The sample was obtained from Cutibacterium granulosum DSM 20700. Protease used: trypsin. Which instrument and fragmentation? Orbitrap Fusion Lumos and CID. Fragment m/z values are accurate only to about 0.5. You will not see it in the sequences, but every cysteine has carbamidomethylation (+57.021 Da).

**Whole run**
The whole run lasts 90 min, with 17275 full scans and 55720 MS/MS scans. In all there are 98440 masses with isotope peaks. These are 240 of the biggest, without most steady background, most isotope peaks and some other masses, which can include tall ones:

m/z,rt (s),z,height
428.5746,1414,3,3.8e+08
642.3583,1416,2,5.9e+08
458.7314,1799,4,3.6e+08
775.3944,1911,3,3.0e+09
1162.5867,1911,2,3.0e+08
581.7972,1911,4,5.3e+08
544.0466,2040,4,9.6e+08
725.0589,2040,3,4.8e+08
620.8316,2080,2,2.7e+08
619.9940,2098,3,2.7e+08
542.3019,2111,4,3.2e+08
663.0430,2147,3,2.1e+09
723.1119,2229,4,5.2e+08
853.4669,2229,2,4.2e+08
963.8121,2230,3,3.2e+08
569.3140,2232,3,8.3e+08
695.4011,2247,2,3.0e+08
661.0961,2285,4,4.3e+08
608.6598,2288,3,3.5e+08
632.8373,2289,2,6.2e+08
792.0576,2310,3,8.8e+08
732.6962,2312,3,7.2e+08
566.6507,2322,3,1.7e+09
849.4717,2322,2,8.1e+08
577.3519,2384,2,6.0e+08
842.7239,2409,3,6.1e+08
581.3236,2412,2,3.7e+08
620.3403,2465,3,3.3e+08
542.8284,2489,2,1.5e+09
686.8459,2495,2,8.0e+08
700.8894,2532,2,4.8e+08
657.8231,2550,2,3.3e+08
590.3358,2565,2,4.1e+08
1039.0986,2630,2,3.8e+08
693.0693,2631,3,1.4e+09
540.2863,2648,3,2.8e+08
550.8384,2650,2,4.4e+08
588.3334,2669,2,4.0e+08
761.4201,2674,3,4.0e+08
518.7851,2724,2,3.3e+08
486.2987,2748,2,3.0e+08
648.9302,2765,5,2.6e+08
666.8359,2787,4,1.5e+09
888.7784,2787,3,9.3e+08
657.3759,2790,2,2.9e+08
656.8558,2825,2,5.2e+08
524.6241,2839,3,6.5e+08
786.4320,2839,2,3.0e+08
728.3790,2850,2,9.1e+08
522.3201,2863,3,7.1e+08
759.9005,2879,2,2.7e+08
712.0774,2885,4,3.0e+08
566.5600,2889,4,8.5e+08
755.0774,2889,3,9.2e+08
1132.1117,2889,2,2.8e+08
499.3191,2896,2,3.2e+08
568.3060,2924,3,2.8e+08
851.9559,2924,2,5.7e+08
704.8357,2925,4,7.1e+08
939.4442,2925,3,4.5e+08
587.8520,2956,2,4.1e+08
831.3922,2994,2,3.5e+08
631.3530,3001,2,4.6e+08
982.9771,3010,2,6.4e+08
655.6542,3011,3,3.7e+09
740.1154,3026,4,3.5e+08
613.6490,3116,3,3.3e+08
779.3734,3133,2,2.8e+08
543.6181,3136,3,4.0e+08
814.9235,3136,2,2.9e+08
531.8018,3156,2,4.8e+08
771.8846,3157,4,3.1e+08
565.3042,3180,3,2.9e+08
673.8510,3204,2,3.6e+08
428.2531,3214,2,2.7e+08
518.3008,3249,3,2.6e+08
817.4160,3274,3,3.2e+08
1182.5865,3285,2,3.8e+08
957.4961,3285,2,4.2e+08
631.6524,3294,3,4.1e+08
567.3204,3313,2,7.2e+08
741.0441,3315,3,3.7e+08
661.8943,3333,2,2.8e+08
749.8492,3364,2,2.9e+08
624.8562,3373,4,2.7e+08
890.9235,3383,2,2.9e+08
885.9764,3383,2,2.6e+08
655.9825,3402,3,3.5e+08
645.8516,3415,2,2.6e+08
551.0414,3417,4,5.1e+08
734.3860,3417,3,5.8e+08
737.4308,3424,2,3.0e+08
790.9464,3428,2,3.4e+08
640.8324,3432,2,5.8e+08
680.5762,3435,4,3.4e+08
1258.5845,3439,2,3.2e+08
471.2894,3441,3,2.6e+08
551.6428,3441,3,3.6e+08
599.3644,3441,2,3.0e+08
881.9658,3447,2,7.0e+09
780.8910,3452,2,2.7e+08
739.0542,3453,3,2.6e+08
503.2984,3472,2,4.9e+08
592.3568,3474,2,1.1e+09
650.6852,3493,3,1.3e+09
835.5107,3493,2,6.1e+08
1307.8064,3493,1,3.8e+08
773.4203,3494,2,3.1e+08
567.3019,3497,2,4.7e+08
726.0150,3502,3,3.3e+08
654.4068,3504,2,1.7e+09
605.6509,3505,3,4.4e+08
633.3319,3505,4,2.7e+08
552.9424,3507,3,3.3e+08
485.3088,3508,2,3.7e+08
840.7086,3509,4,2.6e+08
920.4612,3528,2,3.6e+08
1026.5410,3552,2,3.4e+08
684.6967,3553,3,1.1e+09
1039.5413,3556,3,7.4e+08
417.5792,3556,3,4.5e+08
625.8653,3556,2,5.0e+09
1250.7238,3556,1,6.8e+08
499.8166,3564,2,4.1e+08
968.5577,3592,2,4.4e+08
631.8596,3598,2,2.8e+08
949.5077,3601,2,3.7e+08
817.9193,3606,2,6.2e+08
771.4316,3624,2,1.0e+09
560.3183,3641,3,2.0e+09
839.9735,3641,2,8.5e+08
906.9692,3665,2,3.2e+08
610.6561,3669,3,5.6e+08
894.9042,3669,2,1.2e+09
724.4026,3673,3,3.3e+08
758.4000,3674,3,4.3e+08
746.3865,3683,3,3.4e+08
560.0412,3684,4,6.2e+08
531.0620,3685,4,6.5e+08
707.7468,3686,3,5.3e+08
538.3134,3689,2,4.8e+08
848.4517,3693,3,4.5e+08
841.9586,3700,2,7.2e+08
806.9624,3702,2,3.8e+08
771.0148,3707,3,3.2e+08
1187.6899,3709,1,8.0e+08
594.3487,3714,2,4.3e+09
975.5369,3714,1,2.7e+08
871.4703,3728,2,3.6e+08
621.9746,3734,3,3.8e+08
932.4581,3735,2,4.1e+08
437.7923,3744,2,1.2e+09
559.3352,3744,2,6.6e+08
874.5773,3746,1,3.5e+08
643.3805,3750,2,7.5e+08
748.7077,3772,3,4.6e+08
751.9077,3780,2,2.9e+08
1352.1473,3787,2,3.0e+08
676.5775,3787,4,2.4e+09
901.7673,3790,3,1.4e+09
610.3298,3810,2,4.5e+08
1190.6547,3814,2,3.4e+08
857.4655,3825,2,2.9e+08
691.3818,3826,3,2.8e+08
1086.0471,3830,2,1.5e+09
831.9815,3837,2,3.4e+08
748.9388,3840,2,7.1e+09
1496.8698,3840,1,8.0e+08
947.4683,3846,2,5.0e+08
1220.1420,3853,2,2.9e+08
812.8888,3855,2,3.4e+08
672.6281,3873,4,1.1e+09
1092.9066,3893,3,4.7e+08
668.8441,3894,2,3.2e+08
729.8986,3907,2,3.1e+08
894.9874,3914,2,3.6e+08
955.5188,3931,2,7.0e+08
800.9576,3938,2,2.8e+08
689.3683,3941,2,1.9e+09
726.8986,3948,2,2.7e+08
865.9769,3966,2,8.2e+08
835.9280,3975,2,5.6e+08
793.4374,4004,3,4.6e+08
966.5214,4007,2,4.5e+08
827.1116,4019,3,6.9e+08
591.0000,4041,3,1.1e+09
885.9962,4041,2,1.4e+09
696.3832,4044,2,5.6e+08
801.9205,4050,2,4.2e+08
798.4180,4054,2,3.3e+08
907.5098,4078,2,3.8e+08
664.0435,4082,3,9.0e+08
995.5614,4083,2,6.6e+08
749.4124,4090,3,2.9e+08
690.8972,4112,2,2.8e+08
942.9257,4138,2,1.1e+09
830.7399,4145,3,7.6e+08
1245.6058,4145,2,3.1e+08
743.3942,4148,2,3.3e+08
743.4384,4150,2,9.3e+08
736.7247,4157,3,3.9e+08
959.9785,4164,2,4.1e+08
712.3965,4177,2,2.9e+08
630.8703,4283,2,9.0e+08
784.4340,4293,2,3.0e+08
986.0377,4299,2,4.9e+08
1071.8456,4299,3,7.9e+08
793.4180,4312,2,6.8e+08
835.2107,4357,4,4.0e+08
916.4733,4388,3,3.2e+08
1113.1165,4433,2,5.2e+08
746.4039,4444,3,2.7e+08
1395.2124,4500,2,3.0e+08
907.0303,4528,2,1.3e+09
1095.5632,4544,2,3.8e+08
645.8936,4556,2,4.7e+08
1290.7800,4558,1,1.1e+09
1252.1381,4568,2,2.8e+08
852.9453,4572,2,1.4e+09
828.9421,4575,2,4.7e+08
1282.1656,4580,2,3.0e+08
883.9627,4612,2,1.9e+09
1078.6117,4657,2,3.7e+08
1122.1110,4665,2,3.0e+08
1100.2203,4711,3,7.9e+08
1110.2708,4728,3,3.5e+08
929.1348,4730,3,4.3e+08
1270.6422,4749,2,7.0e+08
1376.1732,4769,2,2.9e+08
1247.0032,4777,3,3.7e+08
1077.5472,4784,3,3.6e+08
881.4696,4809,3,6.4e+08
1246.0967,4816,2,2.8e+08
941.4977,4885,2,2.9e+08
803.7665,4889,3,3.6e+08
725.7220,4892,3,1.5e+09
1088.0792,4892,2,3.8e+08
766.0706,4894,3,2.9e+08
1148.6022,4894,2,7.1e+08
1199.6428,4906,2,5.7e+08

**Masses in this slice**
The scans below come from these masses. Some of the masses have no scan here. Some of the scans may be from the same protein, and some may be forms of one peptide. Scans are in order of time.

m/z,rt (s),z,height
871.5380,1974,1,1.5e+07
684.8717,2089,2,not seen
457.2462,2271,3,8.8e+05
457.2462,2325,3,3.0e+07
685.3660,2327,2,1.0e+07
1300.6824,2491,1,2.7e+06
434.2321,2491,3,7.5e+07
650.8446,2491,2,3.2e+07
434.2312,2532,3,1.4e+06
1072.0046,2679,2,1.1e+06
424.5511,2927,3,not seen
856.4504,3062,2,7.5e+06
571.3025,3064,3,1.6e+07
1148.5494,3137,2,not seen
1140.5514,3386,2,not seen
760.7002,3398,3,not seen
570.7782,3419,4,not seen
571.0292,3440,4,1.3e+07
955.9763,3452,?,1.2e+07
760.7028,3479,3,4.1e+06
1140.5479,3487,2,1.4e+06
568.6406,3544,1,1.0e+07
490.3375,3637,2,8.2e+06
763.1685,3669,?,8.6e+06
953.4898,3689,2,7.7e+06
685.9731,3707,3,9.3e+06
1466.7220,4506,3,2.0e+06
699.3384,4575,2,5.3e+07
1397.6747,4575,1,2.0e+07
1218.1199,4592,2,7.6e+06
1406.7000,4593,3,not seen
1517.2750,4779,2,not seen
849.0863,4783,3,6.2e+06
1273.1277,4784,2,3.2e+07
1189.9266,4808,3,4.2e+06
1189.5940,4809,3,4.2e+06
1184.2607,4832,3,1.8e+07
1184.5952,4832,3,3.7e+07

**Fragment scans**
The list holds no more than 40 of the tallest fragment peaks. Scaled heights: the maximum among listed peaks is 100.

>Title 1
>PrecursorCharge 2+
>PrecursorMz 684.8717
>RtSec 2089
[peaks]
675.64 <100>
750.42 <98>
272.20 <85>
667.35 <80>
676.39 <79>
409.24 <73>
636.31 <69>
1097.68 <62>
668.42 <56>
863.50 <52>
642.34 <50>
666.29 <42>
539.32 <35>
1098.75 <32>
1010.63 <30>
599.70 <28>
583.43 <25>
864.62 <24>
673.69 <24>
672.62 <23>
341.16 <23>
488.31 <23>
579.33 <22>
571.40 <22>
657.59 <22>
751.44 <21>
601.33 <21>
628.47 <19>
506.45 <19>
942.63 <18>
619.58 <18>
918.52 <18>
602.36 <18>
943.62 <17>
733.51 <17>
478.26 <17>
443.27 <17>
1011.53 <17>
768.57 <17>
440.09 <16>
Candidates:
  LGTSFINGGIHPR (prob. 99%)
What each peak is: [(675.64, "prec-H2O^2"), (750.42, "y7"), (272.20, "y2 or b3"), (409.24, "y3"), (636.31, "y6"), (1097.68, "y10"), (863.50, "y8"), (1098.75, "y10 iso1"), (1010.63, "y9"), (864.62, "y8 iso1"), (341.16, "b4-H2O"), (488.31, "b5-H2O"), (579.33, "y5"), (751.44, "y7 iso1"), (601.33, "b6-H2O"), (628.47, "y12^2"), (478.26, "a5"), (1011.53, "y9 iso1")]

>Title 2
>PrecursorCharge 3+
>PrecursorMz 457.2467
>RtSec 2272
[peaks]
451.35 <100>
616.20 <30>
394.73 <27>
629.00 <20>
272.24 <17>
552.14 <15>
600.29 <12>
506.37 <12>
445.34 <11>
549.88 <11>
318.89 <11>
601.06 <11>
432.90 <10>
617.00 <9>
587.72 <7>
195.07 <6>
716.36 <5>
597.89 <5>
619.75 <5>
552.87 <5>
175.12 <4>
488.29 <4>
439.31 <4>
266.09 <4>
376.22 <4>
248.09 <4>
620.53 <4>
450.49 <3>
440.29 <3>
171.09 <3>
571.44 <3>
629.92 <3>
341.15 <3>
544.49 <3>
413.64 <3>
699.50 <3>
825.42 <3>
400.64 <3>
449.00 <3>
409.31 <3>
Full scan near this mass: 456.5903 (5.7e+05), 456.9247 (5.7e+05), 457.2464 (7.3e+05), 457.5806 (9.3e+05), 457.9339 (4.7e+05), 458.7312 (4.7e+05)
Candidates:
  LGTSFIN[Deamidated]GGIHPR (prob. 85%)
What each peak is: [(451.35, "prec-H2O^3"), (629.00, "y12^2"), (272.24, "y2 or b3"), (600.29, "y11^2"), (506.37, "b5 or y9^2"), (549.88, "y10^2 or b11^2"), (318.89, "y6^2"), (432.90, "y8^2"), (175.12, "y1"), (488.29, "b5-H2O"), (376.22, "y7^2"), (171.09, "b2"), (341.15, "b4-H2O"), (409.31, "y3")]

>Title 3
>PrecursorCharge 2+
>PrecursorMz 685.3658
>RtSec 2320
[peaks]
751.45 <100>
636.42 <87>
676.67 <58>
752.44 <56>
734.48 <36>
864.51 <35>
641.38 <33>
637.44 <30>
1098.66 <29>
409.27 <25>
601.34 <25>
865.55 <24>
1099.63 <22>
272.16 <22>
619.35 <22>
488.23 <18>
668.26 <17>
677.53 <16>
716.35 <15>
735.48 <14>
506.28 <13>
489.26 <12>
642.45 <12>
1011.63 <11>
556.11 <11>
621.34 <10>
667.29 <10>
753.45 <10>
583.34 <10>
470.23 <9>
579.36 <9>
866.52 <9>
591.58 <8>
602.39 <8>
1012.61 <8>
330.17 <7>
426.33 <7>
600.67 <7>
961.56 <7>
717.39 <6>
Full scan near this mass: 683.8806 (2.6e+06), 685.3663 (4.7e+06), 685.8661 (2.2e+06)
Against scan 1, the neutral mass is about 0.99 Da heavier. The peaks in common include scan 1's y3, y5 and y6.
Candidates:
  LGTSFIN[Deamidated]GGIHPR (prob. 99%)
What each peak is: [(751.45, "y7"), (636.42, "y6"), (676.67, "prec-H2O^2"), (752.44, "y7 iso1"), (734.48, "b7"), (864.51, "y8"), (637.44, "y6 iso1"), (1098.66, "y10"), (409.27, "y3"), (601.34, "b6-H2O"), (865.55, "y8 iso1"), (1099.63, "y10 iso1"), (272.16, "b3 or y2"), (619.35, "b6"), (488.23, "b5-H2O"), (716.35, "b7-H2O"), (735.48, "b7 iso1"), (506.28, "b5"), (1011.63, "y9"), (579.36, "y5"), (1012.61, "y9 iso1"), (600.67, "y11^2"), (961.56, "b10")]

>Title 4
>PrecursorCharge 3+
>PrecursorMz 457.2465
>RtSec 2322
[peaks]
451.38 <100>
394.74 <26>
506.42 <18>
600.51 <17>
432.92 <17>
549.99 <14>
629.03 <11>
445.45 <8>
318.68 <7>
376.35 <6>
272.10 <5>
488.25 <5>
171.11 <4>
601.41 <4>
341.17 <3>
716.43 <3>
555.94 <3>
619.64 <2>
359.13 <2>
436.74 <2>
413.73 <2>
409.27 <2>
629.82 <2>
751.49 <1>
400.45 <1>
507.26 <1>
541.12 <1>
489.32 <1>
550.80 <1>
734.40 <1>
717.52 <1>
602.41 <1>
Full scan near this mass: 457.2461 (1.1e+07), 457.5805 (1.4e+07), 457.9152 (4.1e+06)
Same precursor as scan 2. Shared peaks include scan 2's b2, y6^2, y7^2, y8^2, y11^2 and y12^2.
Candidates:
  LGTSFIN[Deamidated]GGIHPR (prob. 98%)
What each peak is: [(451.38, "prec-H2O^3"), (394.74, "y11-H2O^3"), (506.42, "y9^2 or b5"), (600.51, "y11^2"), (432.92, "y8^2"), (549.99, "y10^2 or b11^2"), (629.03, "y12^2"), (318.68, "y6^2"), (376.35, "y7^2"), (488.25, "b5-H2O"), (171.11, "b2"), (341.17, "b4-H2O"), (716.43, "b7-H2O"), (359.13, "b4"), (489.32, "b5-H2O iso1"), (717.52, "b7-H2O iso1")]

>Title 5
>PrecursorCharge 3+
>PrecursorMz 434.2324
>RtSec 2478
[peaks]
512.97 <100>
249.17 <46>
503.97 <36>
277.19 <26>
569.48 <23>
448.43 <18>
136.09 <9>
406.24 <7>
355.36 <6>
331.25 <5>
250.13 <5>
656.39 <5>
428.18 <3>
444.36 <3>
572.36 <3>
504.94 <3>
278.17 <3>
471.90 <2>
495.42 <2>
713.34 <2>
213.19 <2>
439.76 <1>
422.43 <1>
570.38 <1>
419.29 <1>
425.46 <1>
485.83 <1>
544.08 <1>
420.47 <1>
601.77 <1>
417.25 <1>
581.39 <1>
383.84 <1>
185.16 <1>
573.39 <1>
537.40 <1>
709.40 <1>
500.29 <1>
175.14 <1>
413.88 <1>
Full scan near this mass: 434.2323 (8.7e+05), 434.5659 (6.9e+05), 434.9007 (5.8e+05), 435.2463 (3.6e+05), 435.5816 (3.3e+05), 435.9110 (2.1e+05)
Candidates:
  YLEWHQLGVR (prob. 99%)
What each peak is: [(512.97, "y8^2"), (249.17, "a2"), (503.97, "y8-H2O^2"), (277.19, "b2"), (569.48, "y9^2"), (448.43, "y7^2"), (136.09, "immonium Y"), (406.24, "b3"), (355.36, "y6^2"), (331.25, "y3"), (444.36, "y4"), (572.36, "y5"), (573.39, "y5 iso1")]

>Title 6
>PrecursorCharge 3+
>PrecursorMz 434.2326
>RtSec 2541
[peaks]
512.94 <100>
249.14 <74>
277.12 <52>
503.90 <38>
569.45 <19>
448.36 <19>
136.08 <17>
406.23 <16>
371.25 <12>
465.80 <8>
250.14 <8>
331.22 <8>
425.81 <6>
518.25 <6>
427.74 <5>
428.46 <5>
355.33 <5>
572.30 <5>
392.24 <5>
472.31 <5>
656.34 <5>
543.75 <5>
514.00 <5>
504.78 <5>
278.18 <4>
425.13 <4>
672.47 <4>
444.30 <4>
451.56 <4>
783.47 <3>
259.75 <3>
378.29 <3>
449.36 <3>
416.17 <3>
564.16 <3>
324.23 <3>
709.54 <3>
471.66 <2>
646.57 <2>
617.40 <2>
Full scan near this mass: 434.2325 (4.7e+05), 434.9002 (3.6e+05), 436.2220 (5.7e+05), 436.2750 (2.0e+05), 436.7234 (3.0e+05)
The same precursor as scan 5. Recurring here: that scan's b3, y3, y4, y5, y6^2, y7^2, y8^2 and y9^2.
Candidates:
  YLEWHQLGVR (prob. 99%)
What each peak is: [(512.94, "y8^2"), (249.14, "a2"), (277.12, "b2"), (503.90, "y8-H2O^2"), (569.45, "y9^2"), (448.36, "y7^2"), (136.08, "immonium Y"), (406.23, "b3"), (331.22, "y3"), (355.33, "y6^2"), (572.30, "y5"), (444.30, "y4"), (709.54, "y6")]

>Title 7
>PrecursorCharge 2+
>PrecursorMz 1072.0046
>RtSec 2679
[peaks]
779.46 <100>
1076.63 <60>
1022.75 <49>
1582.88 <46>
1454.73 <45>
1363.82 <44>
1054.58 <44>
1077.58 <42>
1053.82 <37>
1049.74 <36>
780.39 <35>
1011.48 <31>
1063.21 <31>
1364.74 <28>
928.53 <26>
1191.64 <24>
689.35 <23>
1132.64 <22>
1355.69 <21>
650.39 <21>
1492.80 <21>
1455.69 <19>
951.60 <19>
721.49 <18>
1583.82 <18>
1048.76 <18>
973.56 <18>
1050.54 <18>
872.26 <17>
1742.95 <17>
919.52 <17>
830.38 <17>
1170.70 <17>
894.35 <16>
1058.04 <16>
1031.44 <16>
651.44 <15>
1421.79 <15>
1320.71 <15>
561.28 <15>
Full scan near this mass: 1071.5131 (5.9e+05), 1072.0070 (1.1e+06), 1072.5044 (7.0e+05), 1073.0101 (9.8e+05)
Candidates:
  AAAWHLATEDPTVPNETYR selected as M+1 (prob. 45%)
What each peak is: [(779.46, "y6"), (1076.63, "y9"), (1363.82, "b13"), (1077.58, "y9 iso1"), (780.39, "y6 iso1"), (1364.74, "b13 iso1"), (1191.64, "y10"), (650.39, "b6"), (1492.80, "y13"), (951.60, "b9"), (721.49, "b7"), (872.26, "y15^2"), (1742.95, "y15"), (1421.79, "y12"), (1320.71, "y11")]

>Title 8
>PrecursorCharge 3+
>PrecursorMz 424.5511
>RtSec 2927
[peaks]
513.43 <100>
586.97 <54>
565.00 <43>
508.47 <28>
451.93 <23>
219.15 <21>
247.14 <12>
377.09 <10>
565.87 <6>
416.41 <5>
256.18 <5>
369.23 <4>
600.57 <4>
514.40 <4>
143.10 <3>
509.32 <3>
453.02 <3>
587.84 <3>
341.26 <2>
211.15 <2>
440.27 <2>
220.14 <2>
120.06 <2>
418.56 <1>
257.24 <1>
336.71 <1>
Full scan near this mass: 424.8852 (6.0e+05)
Candidates:
  VFGRPDFFMR (prob. 90%)
What each peak is: [(513.43, "y8^2"), (586.97, "y9^2"), (219.15, "a2"), (247.14, "b2"), (120.06, "immonium F")]

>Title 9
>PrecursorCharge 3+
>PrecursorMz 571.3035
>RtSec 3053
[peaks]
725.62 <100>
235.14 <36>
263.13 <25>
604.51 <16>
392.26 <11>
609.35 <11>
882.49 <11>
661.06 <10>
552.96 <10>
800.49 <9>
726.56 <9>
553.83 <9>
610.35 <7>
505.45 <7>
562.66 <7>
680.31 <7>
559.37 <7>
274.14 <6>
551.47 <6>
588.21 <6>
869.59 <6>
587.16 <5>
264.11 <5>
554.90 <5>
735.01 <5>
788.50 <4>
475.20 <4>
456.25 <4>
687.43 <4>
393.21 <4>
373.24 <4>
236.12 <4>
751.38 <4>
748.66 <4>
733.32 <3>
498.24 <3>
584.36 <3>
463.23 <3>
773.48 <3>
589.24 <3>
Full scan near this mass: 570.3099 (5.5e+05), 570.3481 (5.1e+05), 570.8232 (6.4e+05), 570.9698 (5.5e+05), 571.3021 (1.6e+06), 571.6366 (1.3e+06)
Candidates:
  YVEIVEVLDHPAAEK (prob. 90%)
What each peak is: [(725.62, "y13^2"), (235.14, "a2"), (263.13, "b2"), (604.51, "b5 or y11^2"), (392.26, "b3"), (661.06, "y12^2"), (505.45, "b4"), (393.21, "b3 iso1")]

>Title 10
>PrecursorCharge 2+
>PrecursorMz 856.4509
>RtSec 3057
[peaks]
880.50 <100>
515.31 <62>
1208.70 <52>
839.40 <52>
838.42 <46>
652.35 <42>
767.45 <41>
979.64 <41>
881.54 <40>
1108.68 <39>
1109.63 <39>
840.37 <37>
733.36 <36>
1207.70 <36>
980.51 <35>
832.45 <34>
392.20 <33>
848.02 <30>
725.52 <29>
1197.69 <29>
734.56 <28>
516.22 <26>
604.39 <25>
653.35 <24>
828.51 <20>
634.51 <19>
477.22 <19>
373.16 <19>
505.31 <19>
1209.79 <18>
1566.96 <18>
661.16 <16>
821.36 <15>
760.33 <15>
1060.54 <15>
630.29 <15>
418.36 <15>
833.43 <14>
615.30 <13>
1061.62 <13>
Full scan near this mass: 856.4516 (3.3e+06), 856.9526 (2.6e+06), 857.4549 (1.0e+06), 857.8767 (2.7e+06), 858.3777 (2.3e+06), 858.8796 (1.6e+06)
Same neutral mass as scan 9, at another charge and at about the same time. The peaks in common include that scan's b3, b4, y12^2 and y13^2.
Candidates:
  YVEIVEVLDHPAAEK (prob. 99%)
What each peak is: [(880.50, "y8"), (515.31, "y5"), (652.35, "y6"), (767.45, "y7"), (979.64, "y9"), (881.54, "y8 iso1"), (1108.68, "y10"), (733.36, "b6"), (1207.70, "y11"), (832.45, "b7"), (392.20, "b3"), (725.52, "y13^2"), (1197.69, "b10"), (516.22, "y5 iso1"), (604.39, "b5"), (653.35, "y6 iso1"), (477.22, "a4"), (505.31, "b4"), (661.16, "y12^2"), (1060.54, "b9"), (418.36, "y4"), (833.43, "b7 iso1")]

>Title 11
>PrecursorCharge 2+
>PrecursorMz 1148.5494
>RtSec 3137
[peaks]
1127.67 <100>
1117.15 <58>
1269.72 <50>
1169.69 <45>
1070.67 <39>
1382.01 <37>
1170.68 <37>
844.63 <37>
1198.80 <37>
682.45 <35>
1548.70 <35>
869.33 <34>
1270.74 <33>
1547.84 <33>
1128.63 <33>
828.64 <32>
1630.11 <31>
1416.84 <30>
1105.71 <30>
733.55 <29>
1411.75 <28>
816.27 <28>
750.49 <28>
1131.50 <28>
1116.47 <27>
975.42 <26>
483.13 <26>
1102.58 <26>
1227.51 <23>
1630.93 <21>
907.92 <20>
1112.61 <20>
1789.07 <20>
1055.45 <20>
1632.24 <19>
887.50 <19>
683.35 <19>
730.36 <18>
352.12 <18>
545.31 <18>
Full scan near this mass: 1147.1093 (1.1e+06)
Candidates:
  MHVDHLM[Oxidation]FAAGPEGLEVEAAR (prob. 50%)
  M[Oxidation]HVDHLMFAAGPEGLEVEAAR (prob. 35%)
Same sequence; the site is what is uncertain.
What each peak is (first sequence): [(1127.67, "y11"), (1269.72, "y13"), (1169.69, "b10"), (1070.67, "y10"), (1170.68, "b10 iso1"), (844.63, "y8"), (1198.80, "y12"), (1270.74, "y13 iso1"), (1128.63, "y11 iso1"), (1416.84, "y14"), (733.55, "b6"), (907.92, "y17^2"), (545.31, "y5")]

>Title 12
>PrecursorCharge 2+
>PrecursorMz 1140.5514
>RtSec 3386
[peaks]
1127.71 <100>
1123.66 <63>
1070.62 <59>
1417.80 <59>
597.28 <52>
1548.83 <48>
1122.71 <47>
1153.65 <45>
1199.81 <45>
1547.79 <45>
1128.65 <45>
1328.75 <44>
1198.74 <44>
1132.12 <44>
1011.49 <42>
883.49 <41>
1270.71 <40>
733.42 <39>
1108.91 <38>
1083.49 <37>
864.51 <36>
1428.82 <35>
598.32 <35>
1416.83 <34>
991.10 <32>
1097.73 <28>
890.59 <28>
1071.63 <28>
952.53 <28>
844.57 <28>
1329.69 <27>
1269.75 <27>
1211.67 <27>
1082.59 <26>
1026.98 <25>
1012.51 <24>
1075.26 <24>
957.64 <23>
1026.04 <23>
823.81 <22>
Candidates:
  MHVDHLMFAAGPEGLEVEAAR (prob. 90%)
What each peak is: [(1127.71, "y11"), (1070.62, "y10"), (1548.83, "y15 iso1"), (1153.65, "b10"), (1547.79, "y15"), (1128.65, "y11 iso1"), (1198.74, "y12"), (1011.49, "b8"), (733.42, "b6"), (864.51, "b7"), (1416.83, "y14"), (890.59, "y17-H2O^2"), (1071.63, "y10 iso1"), (844.57, "y8"), (1269.75, "y13"), (1082.59, "b9"), (1012.51, "b8 iso1"), (1075.26, "y20^2")]

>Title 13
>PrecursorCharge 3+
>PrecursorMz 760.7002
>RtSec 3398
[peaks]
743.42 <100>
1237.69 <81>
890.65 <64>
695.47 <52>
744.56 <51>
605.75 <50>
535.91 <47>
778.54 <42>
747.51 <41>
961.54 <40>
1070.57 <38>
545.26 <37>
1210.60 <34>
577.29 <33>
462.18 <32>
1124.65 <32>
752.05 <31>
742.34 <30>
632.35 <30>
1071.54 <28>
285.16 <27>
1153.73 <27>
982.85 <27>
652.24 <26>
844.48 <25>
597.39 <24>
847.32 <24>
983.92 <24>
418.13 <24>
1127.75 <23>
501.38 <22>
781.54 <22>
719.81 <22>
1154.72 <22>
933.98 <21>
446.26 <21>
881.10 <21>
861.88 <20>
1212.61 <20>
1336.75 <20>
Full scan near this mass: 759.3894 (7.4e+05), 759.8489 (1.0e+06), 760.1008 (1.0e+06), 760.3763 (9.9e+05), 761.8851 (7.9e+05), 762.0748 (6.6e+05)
Candidates:
  MHVDHLMFAAGPEGLEVEAAR (prob. 90%)
What each peak is: [(605.75, "b11^2"), (535.91, "y10^2"), (747.51, "b14^2"), (1070.57, "y10"), (545.26, "y5"), (1210.60, "b11"), (577.29, "b10^2"), (1071.54, "y10 iso1"), (982.85, "b18^2"), (844.48, "y8"), (446.26, "y4")]

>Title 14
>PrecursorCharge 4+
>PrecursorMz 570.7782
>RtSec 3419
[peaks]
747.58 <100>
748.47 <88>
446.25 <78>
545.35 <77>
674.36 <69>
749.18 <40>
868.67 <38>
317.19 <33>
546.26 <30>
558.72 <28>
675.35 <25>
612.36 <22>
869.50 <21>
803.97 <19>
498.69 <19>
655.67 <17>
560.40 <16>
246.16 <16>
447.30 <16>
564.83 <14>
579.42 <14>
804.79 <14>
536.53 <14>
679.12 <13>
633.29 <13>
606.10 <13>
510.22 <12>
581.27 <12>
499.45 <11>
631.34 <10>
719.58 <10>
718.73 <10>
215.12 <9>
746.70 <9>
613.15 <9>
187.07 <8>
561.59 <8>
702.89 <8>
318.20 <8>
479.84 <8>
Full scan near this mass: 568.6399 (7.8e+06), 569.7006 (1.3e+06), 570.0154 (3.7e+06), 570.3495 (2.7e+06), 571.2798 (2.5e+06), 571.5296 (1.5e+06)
The same neutral mass as scan 13, at another charge and at about the same time. Shared peaks include scan 13's b11^2, b14^2, y4 and y5.
Candidates:
  MHVDHLMFAAGPEGLEVEAAR (prob. 90%)
What each peak is: [(747.58, "b14^2"), (446.25, "y4"), (545.35, "y5"), (674.36, "y6"), (868.67, "b16^2"), (317.19, "y3"), (546.26, "y5 iso1"), (675.35, "y6 iso1"), (803.97, "b15^2"), (246.16, "y2"), (447.30, "y4 iso1"), (606.10, "b11^2"), (718.73, "b13^2"), (702.89, "b20^3"), (479.84, "b13^3")]

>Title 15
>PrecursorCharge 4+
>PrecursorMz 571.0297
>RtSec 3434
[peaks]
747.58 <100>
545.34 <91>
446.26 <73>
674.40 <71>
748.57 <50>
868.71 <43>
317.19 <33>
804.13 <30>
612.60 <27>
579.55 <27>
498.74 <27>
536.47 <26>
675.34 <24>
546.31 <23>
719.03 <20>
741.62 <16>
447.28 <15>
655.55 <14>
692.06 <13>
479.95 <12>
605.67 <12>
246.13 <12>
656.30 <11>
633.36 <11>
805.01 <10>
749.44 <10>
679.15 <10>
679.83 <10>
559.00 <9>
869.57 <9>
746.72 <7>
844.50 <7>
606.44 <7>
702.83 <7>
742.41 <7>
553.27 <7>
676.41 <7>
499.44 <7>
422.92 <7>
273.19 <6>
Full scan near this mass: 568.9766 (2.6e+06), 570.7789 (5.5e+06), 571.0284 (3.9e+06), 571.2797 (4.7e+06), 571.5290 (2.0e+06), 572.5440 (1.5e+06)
Candidates:
  MHVDHLMFAAGPEGLEVEAAR selected as M+1 (prob. 90%)
What each peak is: [(747.58, "b14^2"), (545.34, "y5"), (446.26, "y4"), (674.40, "y6"), (868.71, "b16^2"), (317.19, "y3"), (804.13, "b15^2"), (612.60, "b17^3"), (579.55, "b16^3"), (498.74, "b14^3"), (675.34, "y6 iso1"), (546.31, "y5 iso1"), (719.03, "b13^2"), (447.28, "y4 iso1"), (655.55, "b18^3"), (605.67, "b11^2"), (246.13, "y2"), (679.15, "b19^3"), (844.50, "y8"), (702.83, "b20^3"), (422.92, "y8^2"), (273.19, "y5^2")]

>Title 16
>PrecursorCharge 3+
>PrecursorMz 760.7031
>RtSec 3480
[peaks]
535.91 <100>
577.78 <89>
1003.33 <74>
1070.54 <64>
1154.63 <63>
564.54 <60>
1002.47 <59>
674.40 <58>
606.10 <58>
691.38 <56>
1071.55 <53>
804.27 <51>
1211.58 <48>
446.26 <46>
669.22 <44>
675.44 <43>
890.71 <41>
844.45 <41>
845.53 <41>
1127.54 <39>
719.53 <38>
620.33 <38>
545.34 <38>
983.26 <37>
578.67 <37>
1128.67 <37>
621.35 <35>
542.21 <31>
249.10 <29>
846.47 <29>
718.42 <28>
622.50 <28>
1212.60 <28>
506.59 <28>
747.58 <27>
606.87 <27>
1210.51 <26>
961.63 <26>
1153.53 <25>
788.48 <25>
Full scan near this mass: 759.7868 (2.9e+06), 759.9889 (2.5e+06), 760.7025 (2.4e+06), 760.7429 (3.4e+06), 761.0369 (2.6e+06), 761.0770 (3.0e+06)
Same neutral mass as scan 12, in a different charge state, but 2 min later. Recurring here: that scan's b10, y8, y10 and y11.
Candidates:
  MHVDHLMFAAGPEGLEVEAAR (prob. 99%)
What each peak is: [(535.91, "y10^2"), (1070.54, "y10"), (564.54, "y11^2"), (674.40, "y6"), (606.10, "b11^2"), (1071.55, "y10 iso1"), (804.27, "b15^2"), (446.26, "y4"), (844.45, "y8"), (1127.54, "y11"), (620.33, "b5"), (545.34, "y5"), (506.59, "b8^2"), (747.58, "b14^2"), (1210.51, "b11"), (1153.53, "b10")]

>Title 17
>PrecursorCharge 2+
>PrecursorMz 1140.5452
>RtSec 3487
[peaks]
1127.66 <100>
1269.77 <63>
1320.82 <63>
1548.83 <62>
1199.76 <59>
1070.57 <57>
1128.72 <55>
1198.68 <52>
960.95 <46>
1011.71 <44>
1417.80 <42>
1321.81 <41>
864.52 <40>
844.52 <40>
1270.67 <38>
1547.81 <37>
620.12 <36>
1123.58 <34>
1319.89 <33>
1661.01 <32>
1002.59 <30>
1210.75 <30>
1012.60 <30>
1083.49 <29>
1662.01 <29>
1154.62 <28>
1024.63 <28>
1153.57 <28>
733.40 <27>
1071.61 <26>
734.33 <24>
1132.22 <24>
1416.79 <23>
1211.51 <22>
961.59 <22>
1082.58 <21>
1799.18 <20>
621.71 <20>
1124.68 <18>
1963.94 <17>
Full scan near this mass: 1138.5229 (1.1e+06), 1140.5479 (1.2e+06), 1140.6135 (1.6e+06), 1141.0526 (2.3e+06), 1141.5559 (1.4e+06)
The same neutral mass as scan 13, in a different charge state. Recurring here: scan 13's b11, y8 and y10.
Candidates:
  MHVDHLMFAAGPEGLEVEAAR (prob. 90%)
What each peak is: [(1127.66, "y11"), (1269.77, "y13"), (1070.57, "y10"), (1128.72, "y11 iso1"), (1198.68, "y12"), (1011.71, "b8"), (864.52, "b7"), (844.52, "y8"), (1270.67, "y13 iso1"), (1547.81, "y15"), (620.12, "b5"), (1661.01, "y16"), (1210.75, "b11"), (1012.60, "b8 iso1"), (1662.01, "y16 iso1"), (1153.57, "b10"), (733.40, "b6"), (1071.61, "y10 iso1"), (1416.79, "y14"), (1082.58, "b9"), (1963.94, "b18")]

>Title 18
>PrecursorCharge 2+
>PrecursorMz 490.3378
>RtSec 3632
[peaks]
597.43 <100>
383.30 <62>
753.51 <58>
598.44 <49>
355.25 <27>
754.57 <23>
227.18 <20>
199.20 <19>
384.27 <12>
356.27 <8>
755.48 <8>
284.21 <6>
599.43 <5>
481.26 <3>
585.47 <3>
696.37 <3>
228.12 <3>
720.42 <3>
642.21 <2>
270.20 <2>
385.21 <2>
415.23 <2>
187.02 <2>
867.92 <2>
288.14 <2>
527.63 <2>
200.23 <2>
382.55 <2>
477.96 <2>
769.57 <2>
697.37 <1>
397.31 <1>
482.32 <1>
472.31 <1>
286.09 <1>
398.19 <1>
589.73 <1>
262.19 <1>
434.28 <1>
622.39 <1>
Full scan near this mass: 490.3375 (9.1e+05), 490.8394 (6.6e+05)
Candidates:
  LIGVPLVLR (prob. 99%)
What each peak is: [(597.43, "y5"), (383.30, "b4"), (753.51, "y7"), (598.44, "y5 iso1"), (355.25, "a4"), (754.57, "y7 iso1"), (227.18, "b2"), (199.20, "a2"), (384.27, "b4 iso1"), (284.21, "b3"), (481.26, "prec-H2O^2"), (696.37, "y6"), (270.20, "y2-H2O"), (697.37, "y6 iso1")]

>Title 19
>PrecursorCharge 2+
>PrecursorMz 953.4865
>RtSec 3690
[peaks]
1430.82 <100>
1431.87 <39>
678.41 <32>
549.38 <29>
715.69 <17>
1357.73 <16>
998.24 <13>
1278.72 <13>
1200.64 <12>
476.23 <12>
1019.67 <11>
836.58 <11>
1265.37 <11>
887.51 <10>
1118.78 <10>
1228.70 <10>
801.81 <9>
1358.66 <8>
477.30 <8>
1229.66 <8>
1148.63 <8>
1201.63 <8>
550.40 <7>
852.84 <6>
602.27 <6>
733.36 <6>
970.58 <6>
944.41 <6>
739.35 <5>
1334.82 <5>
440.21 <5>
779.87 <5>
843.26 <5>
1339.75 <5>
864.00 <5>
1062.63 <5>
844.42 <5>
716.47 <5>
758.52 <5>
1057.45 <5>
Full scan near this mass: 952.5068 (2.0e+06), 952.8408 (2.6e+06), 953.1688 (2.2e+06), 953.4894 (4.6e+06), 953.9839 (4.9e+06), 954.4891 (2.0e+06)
Candidates:
  SFIQPGQEDLLEPYAAK (prob. 90%)
What each peak is: [(1430.82, "y13"), (1431.87, "y13 iso1"), (678.41, "y6"), (549.38, "y5"), (1357.73, "b12"), (1200.64, "a11"), (476.23, "b4"), (1019.67, "y9"), (836.58, "y15^2"), (887.51, "b8"), (1228.70, "b11"), (1358.66, "b12 iso1"), (1229.66, "b11 iso1"), (1148.63, "y10"), (550.40, "y5 iso1"), (602.27, "a6"), (779.87, "y14^2"), (1339.75, "b12-H2O"), (758.52, "b7")]

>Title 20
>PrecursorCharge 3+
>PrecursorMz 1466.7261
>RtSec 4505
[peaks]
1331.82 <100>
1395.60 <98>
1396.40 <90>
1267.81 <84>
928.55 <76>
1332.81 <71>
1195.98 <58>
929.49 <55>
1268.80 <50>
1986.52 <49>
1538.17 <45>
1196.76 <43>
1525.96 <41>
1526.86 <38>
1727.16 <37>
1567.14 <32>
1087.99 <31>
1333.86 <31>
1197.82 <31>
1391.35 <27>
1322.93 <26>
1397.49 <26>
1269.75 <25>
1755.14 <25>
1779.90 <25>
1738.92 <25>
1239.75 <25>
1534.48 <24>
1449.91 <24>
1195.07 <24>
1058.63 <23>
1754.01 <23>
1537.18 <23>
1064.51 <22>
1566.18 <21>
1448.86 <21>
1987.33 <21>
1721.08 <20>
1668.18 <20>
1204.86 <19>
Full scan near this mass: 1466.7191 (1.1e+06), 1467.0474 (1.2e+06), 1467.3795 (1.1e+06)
Candidates:
  RVEEWLDEPIPGEVEGIEFNFSSPN[Deamidated]GHPGISSVTFDVPGR selected as M+1 (prob. 35%)
  RVEEWLDEPIPGEVEGIEFNFSSPNGHPGISSVTFDVPGR selected as M+2 (prob. 20%)
Either deamidation, or the instrument picked a heavier isotope.
What each peak is (first sequence): [(1331.82, "y13"), (1267.81, "b10"), (928.55, "b7"), (1332.81, "y13 iso1"), (1195.98, "y34^3"), (929.49, "b7 iso1"), (1268.80, "b10 iso1"), (1525.96, "y15"), (1526.86, "y15 iso1"), (1239.75, "a10"), (1064.51, "y10"), (1566.18, "y30^2"), (1721.08, "y17-NH3")]

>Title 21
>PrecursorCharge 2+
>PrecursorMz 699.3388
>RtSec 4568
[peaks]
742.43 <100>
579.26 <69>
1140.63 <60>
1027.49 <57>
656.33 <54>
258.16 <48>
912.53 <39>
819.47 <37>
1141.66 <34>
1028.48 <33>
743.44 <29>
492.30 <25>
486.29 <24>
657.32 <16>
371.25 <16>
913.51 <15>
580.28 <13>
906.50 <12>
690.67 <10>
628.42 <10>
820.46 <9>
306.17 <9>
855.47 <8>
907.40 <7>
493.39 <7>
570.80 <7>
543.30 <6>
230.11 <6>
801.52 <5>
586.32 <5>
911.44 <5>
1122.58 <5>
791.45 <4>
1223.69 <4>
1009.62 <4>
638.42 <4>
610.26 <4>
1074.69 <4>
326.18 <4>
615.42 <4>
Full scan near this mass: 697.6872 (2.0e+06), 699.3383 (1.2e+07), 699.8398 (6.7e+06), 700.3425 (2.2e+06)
Candidates:
  AWLDGLYSWMR (prob. 99%)
What each peak is: [(742.43, "y5"), (579.26, "y4"), (1140.63, "y9"), (1027.49, "y8"), (656.33, "b6"), (258.16, "b2"), (912.53, "y7"), (819.47, "b7"), (1141.66, "y9 iso1"), (1028.48, "y8 iso1"), (743.44, "y5 iso1"), (492.30, "y3"), (486.29, "b4"), (657.32, "b6 iso1"), (371.25, "b3"), (913.51, "y7 iso1"), (580.28, "y4 iso1"), (906.50, "b8"), (690.67, "prec-H2O^2"), (628.42, "a6"), (820.46, "b7 iso1"), (306.17, "y2"), (855.47, "y6"), (907.40, "b8 iso1"), (493.39, "y3 iso1"), (570.80, "y9^2"), (543.30, "b5"), (230.11, "a2"), (801.52, "b7-H2O"), (1122.58, "y9-H2O"), (791.45, "a7"), (1223.69, "b10"), (1009.62, "y8-H2O"), (638.42, "b6-H2O"), (1074.69, "b9-H2O")]

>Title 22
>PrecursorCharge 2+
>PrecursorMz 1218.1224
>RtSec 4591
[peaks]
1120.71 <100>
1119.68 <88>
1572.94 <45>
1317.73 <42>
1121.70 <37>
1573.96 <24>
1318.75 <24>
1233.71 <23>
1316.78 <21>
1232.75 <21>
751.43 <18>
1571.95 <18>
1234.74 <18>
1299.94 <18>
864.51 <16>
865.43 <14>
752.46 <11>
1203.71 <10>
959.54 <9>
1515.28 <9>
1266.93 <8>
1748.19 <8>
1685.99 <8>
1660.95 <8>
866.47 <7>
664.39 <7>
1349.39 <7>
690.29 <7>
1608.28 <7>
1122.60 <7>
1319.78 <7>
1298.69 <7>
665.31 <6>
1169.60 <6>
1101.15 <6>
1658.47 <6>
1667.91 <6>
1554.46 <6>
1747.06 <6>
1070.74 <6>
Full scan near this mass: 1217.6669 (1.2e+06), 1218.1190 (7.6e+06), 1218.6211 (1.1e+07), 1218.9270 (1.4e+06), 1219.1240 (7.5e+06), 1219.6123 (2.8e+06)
Candidates:
  FLQWDSSPELLPSALSGTISMR (prob. 90%)
What each peak is: [(1119.68, "y11"), (1316.78, "b11"), (1232.75, "y12"), (751.43, "y7"), (1571.95, "y15"), (864.51, "b7 or y8"), (752.46, "y7 iso1"), (1203.71, "b10"), (664.39, "y6"), (690.29, "b5"), (1298.69, "b11-H2O"), (1667.91, "b15-NH3")]

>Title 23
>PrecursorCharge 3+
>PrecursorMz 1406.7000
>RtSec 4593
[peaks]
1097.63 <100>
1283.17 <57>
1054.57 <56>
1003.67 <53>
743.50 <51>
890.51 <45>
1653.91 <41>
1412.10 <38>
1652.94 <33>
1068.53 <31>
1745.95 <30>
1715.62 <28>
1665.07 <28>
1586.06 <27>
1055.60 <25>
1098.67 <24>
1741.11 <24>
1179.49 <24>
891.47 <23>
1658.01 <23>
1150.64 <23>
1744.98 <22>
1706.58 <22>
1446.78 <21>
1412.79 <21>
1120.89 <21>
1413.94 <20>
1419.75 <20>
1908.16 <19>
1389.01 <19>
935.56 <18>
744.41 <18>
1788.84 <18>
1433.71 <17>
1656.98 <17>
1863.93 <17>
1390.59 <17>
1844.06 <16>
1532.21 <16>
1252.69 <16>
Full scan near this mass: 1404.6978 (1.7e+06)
Candidates:
  YLQLCEQISTGQGQWANAGHAQVQNALTFLFPATLADR (prob. 60%)
What each peak is: [(1003.67, "y9"), (743.50, "y7"), (890.51, "y8"), (1665.07, "b30^2"), (1586.06, "y30^2"), (891.47, "y8 iso1"), (1150.64, "y10"), (1706.58, "y32^2"), (935.56, "b7"), (744.41, "y7 iso1"), (1863.93, "b16")]

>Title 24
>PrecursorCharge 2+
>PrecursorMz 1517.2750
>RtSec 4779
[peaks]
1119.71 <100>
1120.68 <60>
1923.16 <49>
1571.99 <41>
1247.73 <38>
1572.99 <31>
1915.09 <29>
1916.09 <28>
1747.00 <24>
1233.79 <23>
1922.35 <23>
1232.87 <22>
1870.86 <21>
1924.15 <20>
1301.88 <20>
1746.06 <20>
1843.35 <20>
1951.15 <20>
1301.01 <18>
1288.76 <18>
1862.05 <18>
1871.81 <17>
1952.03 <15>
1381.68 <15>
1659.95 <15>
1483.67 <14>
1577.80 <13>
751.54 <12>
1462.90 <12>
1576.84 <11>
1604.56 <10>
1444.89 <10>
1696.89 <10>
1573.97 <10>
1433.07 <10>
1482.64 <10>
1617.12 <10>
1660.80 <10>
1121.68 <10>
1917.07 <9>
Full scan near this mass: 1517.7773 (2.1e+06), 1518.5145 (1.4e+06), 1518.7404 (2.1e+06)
Against scan 22, this peptide measures about 598.31 Da heavier. The peaks in common include scan 22's y7, y11, y12 and y15. Shifted by that mass: scan 22's b5 to 1288.76 (b10 here), b11 to 1915.09 (b16 here).
Candidates:
  PQLPYFLQWDSSPELLPSALSGTISMR (prob. 60%)
What each peak is: [(1119.71, "y11"), (1120.68, "y11 iso1"), (1571.99, "y15"), (1572.99, "y15 iso1"), (1915.09, "b16"), (1916.09, "b16 iso1"), (1747.00, "y17 iso1"), (1232.87, "y12"), (1746.06, "y17"), (1288.76, "b10"), (751.54, "y7"), (1462.90, "b12"), (1444.89, "b12-H2O")]

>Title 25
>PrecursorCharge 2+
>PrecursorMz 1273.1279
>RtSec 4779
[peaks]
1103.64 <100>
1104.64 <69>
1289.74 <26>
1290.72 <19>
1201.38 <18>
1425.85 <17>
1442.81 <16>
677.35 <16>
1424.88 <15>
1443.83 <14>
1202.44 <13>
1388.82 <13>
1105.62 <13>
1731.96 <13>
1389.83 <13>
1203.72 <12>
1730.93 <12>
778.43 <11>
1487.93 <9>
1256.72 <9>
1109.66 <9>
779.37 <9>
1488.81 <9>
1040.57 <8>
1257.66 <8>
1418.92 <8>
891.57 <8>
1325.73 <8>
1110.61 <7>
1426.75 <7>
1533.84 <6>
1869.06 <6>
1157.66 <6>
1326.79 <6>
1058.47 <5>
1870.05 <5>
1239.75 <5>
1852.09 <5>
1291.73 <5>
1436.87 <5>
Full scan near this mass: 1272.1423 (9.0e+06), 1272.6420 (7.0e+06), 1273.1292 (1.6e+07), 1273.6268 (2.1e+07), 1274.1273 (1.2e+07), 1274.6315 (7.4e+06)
Candidates:
  SEQGGGWLGWVVSVPDLTPFEER (prob. 90%)
What each peak is: [(1103.64, "y9"), (1104.64, "y9 iso1"), (1289.74, "y11"), (1290.72, "y11 iso1"), (1425.85, "b14-NH3"), (1442.81, "b14"), (677.35, "y5"), (1424.88, "b14-H2O"), (1443.83, "b14 iso1"), (1388.82, "y12"), (1731.96, "y15 iso1"), (1389.83, "y12 iso1"), (1730.93, "y15"), (778.43, "y6"), (1487.93, "y13"), (1256.72, "b12"), (1488.81, "y13 iso1"), (1040.57, "b10-H2O"), (1257.66, "b12 iso1"), (891.57, "y7"), (1325.73, "b13-H2O"), (1426.75, "b14-NH3 iso1"), (1869.06, "b18"), (1157.66, "b11"), (1058.47, "b10"), (1870.05, "b18 iso1"), (1239.75, "b12-NH3"), (1852.09, "b18-NH3")]

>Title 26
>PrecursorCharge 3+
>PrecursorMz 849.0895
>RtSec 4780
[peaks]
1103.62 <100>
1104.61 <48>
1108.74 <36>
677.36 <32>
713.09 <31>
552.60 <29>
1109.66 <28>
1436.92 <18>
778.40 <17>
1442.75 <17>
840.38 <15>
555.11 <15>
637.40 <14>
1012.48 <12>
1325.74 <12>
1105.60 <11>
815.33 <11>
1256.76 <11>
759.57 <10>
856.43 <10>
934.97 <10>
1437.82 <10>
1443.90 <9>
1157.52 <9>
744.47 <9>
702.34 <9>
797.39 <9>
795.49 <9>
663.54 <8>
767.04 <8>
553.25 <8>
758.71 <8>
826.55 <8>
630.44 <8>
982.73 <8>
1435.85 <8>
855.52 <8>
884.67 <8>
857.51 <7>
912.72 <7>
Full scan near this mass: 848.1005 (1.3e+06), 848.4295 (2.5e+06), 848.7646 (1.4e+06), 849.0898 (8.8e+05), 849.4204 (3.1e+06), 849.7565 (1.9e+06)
Same neutral mass as scan 25, in a different charge state and at about the same time. Recurring here: scan 25's b11, b12, b14, y5, y6 and y9.
Candidates:
  SEQGGGWLGWVVSVPDLTPFEER (prob. 90%)
What each peak is: [(1103.62, "y9"), (1104.61, "y9 iso1"), (677.36, "y5"), (713.09, "b14-H2O^2"), (778.40, "y6"), (1442.75, "b14"), (815.33, "b8"), (1256.76, "b12"), (934.97, "b18^2"), (1443.90, "b14 iso1"), (1157.52, "b11"), (744.47, "y13^2"), (702.34, "b7"), (797.39, "b8-H2O"), (663.54, "b13-H2O^2"), (855.52, "b9-NH3"), (884.67, "b17^2")]

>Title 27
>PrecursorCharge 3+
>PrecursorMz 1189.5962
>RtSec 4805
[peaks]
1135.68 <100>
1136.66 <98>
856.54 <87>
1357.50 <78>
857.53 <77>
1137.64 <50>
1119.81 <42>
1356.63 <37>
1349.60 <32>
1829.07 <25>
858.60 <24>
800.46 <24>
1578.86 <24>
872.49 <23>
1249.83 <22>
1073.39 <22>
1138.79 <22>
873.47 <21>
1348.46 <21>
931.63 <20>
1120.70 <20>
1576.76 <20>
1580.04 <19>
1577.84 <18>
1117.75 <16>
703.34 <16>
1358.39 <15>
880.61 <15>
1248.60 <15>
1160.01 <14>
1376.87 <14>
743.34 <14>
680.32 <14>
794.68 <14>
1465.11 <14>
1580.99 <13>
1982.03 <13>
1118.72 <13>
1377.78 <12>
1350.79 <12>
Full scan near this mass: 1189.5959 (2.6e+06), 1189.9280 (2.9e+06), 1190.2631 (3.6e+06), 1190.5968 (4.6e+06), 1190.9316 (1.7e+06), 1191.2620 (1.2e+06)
Candidates:
  GIMTDPQLPYFLQWDSSPELLPSALSGTISM[Oxidation]R (prob. 90%)
What each peak is: [(1135.68, "y11"), (856.54, "b8"), (1356.63, "y24^2"), (872.49, "y17-H2O^2"), (880.61, "y8"), (1248.60, "y12"), (1160.01, "b20^2"), (1376.87, "b12"), (743.34, "b7"), (680.32, "y6"), (794.68, "y15^2"), (1377.78, "b12 iso1")]

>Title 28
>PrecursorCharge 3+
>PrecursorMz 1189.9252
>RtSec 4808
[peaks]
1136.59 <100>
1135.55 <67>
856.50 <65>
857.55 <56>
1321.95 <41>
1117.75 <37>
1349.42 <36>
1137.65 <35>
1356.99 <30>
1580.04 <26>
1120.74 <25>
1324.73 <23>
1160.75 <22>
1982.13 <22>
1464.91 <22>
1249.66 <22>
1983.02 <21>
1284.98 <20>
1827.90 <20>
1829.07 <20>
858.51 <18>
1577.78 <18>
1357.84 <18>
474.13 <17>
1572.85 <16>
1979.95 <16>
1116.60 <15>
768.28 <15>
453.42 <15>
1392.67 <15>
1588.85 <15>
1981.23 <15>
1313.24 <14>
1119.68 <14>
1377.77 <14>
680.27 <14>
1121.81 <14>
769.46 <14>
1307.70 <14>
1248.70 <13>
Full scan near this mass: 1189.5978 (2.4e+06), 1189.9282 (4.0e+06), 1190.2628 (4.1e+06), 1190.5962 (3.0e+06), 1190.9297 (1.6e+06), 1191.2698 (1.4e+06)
Candidates:
  GIMTDPQLPYFLQWDSSPELLPSALSGTISM[Oxidation]R selected as M+1 (prob. 40%)
What each peak is: [(1135.55, "y11"), (856.50, "b8"), (1580.04, "b29^2"), (1979.95, "b17"), (1116.60, "b10"), (680.27, "y6"), (1307.70, "y23^2"), (1248.70, "y12")]

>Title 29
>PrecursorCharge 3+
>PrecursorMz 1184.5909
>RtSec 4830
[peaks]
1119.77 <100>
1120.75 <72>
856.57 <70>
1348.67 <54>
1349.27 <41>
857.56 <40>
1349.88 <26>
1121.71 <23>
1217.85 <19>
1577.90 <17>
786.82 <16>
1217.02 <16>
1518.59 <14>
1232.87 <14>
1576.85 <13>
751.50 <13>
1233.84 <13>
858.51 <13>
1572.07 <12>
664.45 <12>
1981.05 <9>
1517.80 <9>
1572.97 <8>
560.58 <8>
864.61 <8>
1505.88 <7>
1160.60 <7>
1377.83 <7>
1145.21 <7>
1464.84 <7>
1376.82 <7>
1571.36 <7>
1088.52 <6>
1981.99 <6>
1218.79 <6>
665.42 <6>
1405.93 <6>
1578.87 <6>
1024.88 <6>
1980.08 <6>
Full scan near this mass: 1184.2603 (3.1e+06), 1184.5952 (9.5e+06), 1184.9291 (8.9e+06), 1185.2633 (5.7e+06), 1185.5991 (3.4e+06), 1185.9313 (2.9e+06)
Against scan 27, the neutral mass is about 15.02 Da lighter. Shared peaks include scan 27's b8 and b12. Shifted by that mass, divided by the ion's charge: that scan's y15^2 to 786.82, y24^2 to 1348.67.
Candidates:
  GIMTDPQLPYFLQ[Deamidated]WDSSPELLPSALSGTISMR (prob. 75%)
What each peak is: [(1119.77, "y11"), (1120.75, "y11 iso1"), (856.57, "b8"), (1348.67, "y24^2"), (857.56, "b8 iso1"), (786.82, "y15^2"), (1217.02, "b21^2"), (1232.87, "y12"), (751.50, "y7"), (1233.84, "y12 iso1"), (1572.07, "y15"), (664.45, "y6"), (1981.05, "b17"), (1517.80, "y27^2"), (1572.97, "y15 iso1"), (560.58, "y11^2"), (864.61, "y8"), (1505.88, "b13"), (1160.60, "b20^2"), (1377.83, "b12 iso1"), (1145.21, "y21^2"), (1376.82, "b12"), (1571.36, "b29-H2O^2"), (1088.52, "y20^2"), (1981.99, "b17 iso1"), (665.42, "y6 iso1")]

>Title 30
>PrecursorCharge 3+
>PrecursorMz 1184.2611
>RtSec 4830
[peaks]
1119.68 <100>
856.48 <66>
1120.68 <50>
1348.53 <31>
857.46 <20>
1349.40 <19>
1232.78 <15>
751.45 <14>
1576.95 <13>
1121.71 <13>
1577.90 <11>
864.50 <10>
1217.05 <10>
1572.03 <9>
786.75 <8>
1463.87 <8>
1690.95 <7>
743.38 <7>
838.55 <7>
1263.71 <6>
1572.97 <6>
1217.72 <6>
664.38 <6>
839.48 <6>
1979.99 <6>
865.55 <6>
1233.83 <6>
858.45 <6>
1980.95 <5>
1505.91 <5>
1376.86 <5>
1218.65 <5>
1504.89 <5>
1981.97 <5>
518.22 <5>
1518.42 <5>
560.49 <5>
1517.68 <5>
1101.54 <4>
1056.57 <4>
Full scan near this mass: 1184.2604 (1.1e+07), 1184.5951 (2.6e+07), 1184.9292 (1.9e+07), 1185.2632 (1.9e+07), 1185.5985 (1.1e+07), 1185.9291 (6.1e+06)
Compared with scan 27, this peptide measures about 16.01 Da lighter. Shared peaks include scan 27's b7, b8 and b12. Shifted by that mass, divided by the ion's charge: that scan's y6 to 664.38, y8 to 864.50, y11 to 1119.68, y12 to 1232.78, y15^2 to 786.75.
Candidates:
  GIMTDPQLPYFLQWDSSPELLPSALSGTISMR (prob. 90%)
What each peak is: [(1119.68, "y11"), (856.48, "b8"), (1120.68, "y11 iso1"), (1348.53, "y24^2"), (857.46, "b8 iso1"), (1232.78, "y12"), (751.45, "y7"), (864.50, "y8"), (1217.05, "b21^2"), (1572.03, "y15"), (786.75, "y15^2"), (1463.87, "b27-H2O^2"), (743.38, "b7"), (838.55, "b8-H2O"), (1263.71, "b11"), (1572.97, "y15 iso1"), (664.38, "y6"), (1979.99, "b17"), (865.55, "y8 iso1"), (1233.83, "y12 iso1"), (1980.95, "b17 iso1"), (1505.91, "b13 iso1"), (1376.86, "b12"), (1504.89, "b13"), (518.22, "b5"), (560.49, "y11^2"), (1517.68, "y27^2"), (1101.54, "y11-H2O")]

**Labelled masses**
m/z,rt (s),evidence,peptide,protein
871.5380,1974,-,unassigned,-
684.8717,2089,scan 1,LGTSFINGGIHPR,Glycosyltransferase (U1FCH4)
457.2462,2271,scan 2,LGTSFIN[Deamidated]GGIHPR,Glycosyltransferase (U1FCH4)
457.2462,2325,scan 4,LGTSFIN[Deamidated]GGIHPR,Glycosyltransferase (U1FCH4)
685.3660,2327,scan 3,LGTSFIN[Deamidated]GGIHPR,Glycosyltransferase (U1FCH4)
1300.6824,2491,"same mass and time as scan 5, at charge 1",YLEWHQLGVR,Glycosyltransferase (U1FCH4)
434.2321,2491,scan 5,YLEWHQLGVR,Glycosyltransferase (U1FCH4)
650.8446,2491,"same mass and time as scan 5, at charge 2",YLEWHQLGVR,Glycosyltransferase (U1FCH4)
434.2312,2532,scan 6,YLEWHQLGVR,Glycosyltransferase (U1FCH4)
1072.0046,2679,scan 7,AAAWHLATEDPTVPNETYR selected as M+1 (only a guess),"Aminopeptidase N (A0A9X5R413), if the peptide is right"
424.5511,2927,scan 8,VFGRPDFFMR,ArsR family transcriptional regulator (A0A9X5LV72)
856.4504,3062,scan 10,YVEIVEVLDHPAAEK,Glycosyltransferase (U1FCH4)
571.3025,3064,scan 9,YVEIVEVLDHPAAEK,Glycosyltransferase (U1FCH4)
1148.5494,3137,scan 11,MHVDHLM[Oxidation]FAAGPEGLEVEAAR (site uncertain),Glycosyltransferase (U1FCH4)
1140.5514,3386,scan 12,MHVDHLMFAAGPEGLEVEAAR,Glycosyltransferase (U1FCH4)
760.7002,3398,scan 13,MHVDHLMFAAGPEGLEVEAAR,Glycosyltransferase (U1FCH4)
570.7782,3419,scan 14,MHVDHLMFAAGPEGLEVEAAR,Glycosyltransferase (U1FCH4)
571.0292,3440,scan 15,MHVDHLMFAAGPEGLEVEAAR selected as M+1,Glycosyltransferase (U1FCH4)
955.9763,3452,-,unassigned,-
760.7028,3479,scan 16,MHVDHLMFAAGPEGLEVEAAR,Glycosyltransferase (U1FCH4)
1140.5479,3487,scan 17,MHVDHLMFAAGPEGLEVEAAR,Glycosyltransferase (U1FCH4)
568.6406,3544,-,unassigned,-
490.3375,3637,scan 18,LIGVPLVLR,ArsR family transcriptional regulator (A0A9X5LV72)
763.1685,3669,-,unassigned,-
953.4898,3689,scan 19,SFIQPGQEDLLEPYAAK,Aminopeptidase N (A0A9X5R413)
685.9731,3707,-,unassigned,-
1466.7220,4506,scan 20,RVEEWLDEPIPGEVEGIEFNFSSPN[Deamidated]GHPGISSVTFDVPGR selected as M+1 (only a guess),"Glycosyltransferase (U1FCH4), if the peptide is right"
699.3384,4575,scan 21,AWLDGLYSWMR,Aminopeptidase N (A0A9X5R413)
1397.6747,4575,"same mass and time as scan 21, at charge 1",AWLDGLYSWMR,Aminopeptidase N (A0A9X5R413)
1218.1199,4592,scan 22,FLQWDSSPELLPSALSGTISMR,Glycosyltransferase (U1FCH4)
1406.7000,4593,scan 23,YLQLCEQISTGQGQWANAGHAQVQNALTFLFPATLADR (uncertain),"Aminopeptidase N (A0A9X5R413), if the peptide is right"
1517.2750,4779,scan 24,PQLPYFLQWDSSPELLPSALSGTISMR (uncertain),"Glycosyltransferase (U1FCH4), if the peptide is right"
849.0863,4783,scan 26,SEQGGGWLGWVVSVPDLTPFEER,Glycosyltransferase (U1FCH4)
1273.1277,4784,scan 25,SEQGGGWLGWVVSVPDLTPFEER,Glycosyltransferase (U1FCH4)
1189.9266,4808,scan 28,GIMTDPQLPYFLQWDSSPELLPSALSGTISM[Oxidation]R selected as M+1 (only a guess),"Glycosyltransferase (U1FCH4), if the peptide is right"
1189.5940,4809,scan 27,GIMTDPQLPYFLQWDSSPELLPSALSGTISM[Oxidation]R,Glycosyltransferase (U1FCH4)
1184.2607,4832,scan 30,GIMTDPQLPYFLQWDSSPELLPSALSGTISMR,Glycosyltransferase (U1FCH4)
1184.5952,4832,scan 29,GIMTDPQLPYFLQ[Deamidated]WDSSPELLPSALSGTISMR (uncertain),"Glycosyltransferase (U1FCH4), if the peptide is right"

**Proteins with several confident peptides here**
- Scans 1, 2, 3, 4, 5, 6, 9, 10, 11, 12, 13, 14, 15, 16, 17, 22, 25, 26, 27 and 30: 7 peptides of Glycosyltransferase (H641_05385, U1FCH4). These scans cover residues 1-21, 26-38, 53-67, 78-100 and 117-158 of its 212 residues. Scans 20, 24, 28 and 29 may belong here too.
- Scans 8 and 18: 2 peptides of ArsR family transcriptional regulator (L860_02175, A0A9X5LV72). These scans cover residues 104-113 and 130-138 of its 161 residues.
- Scans 19 and 21: 2 peptides of Aminopeptidase N (L860_02680, A0A9X5R413). These scans cover residues 767-783 and 822-832 of its 865 residues. Scans 7 and 23 may belong here too.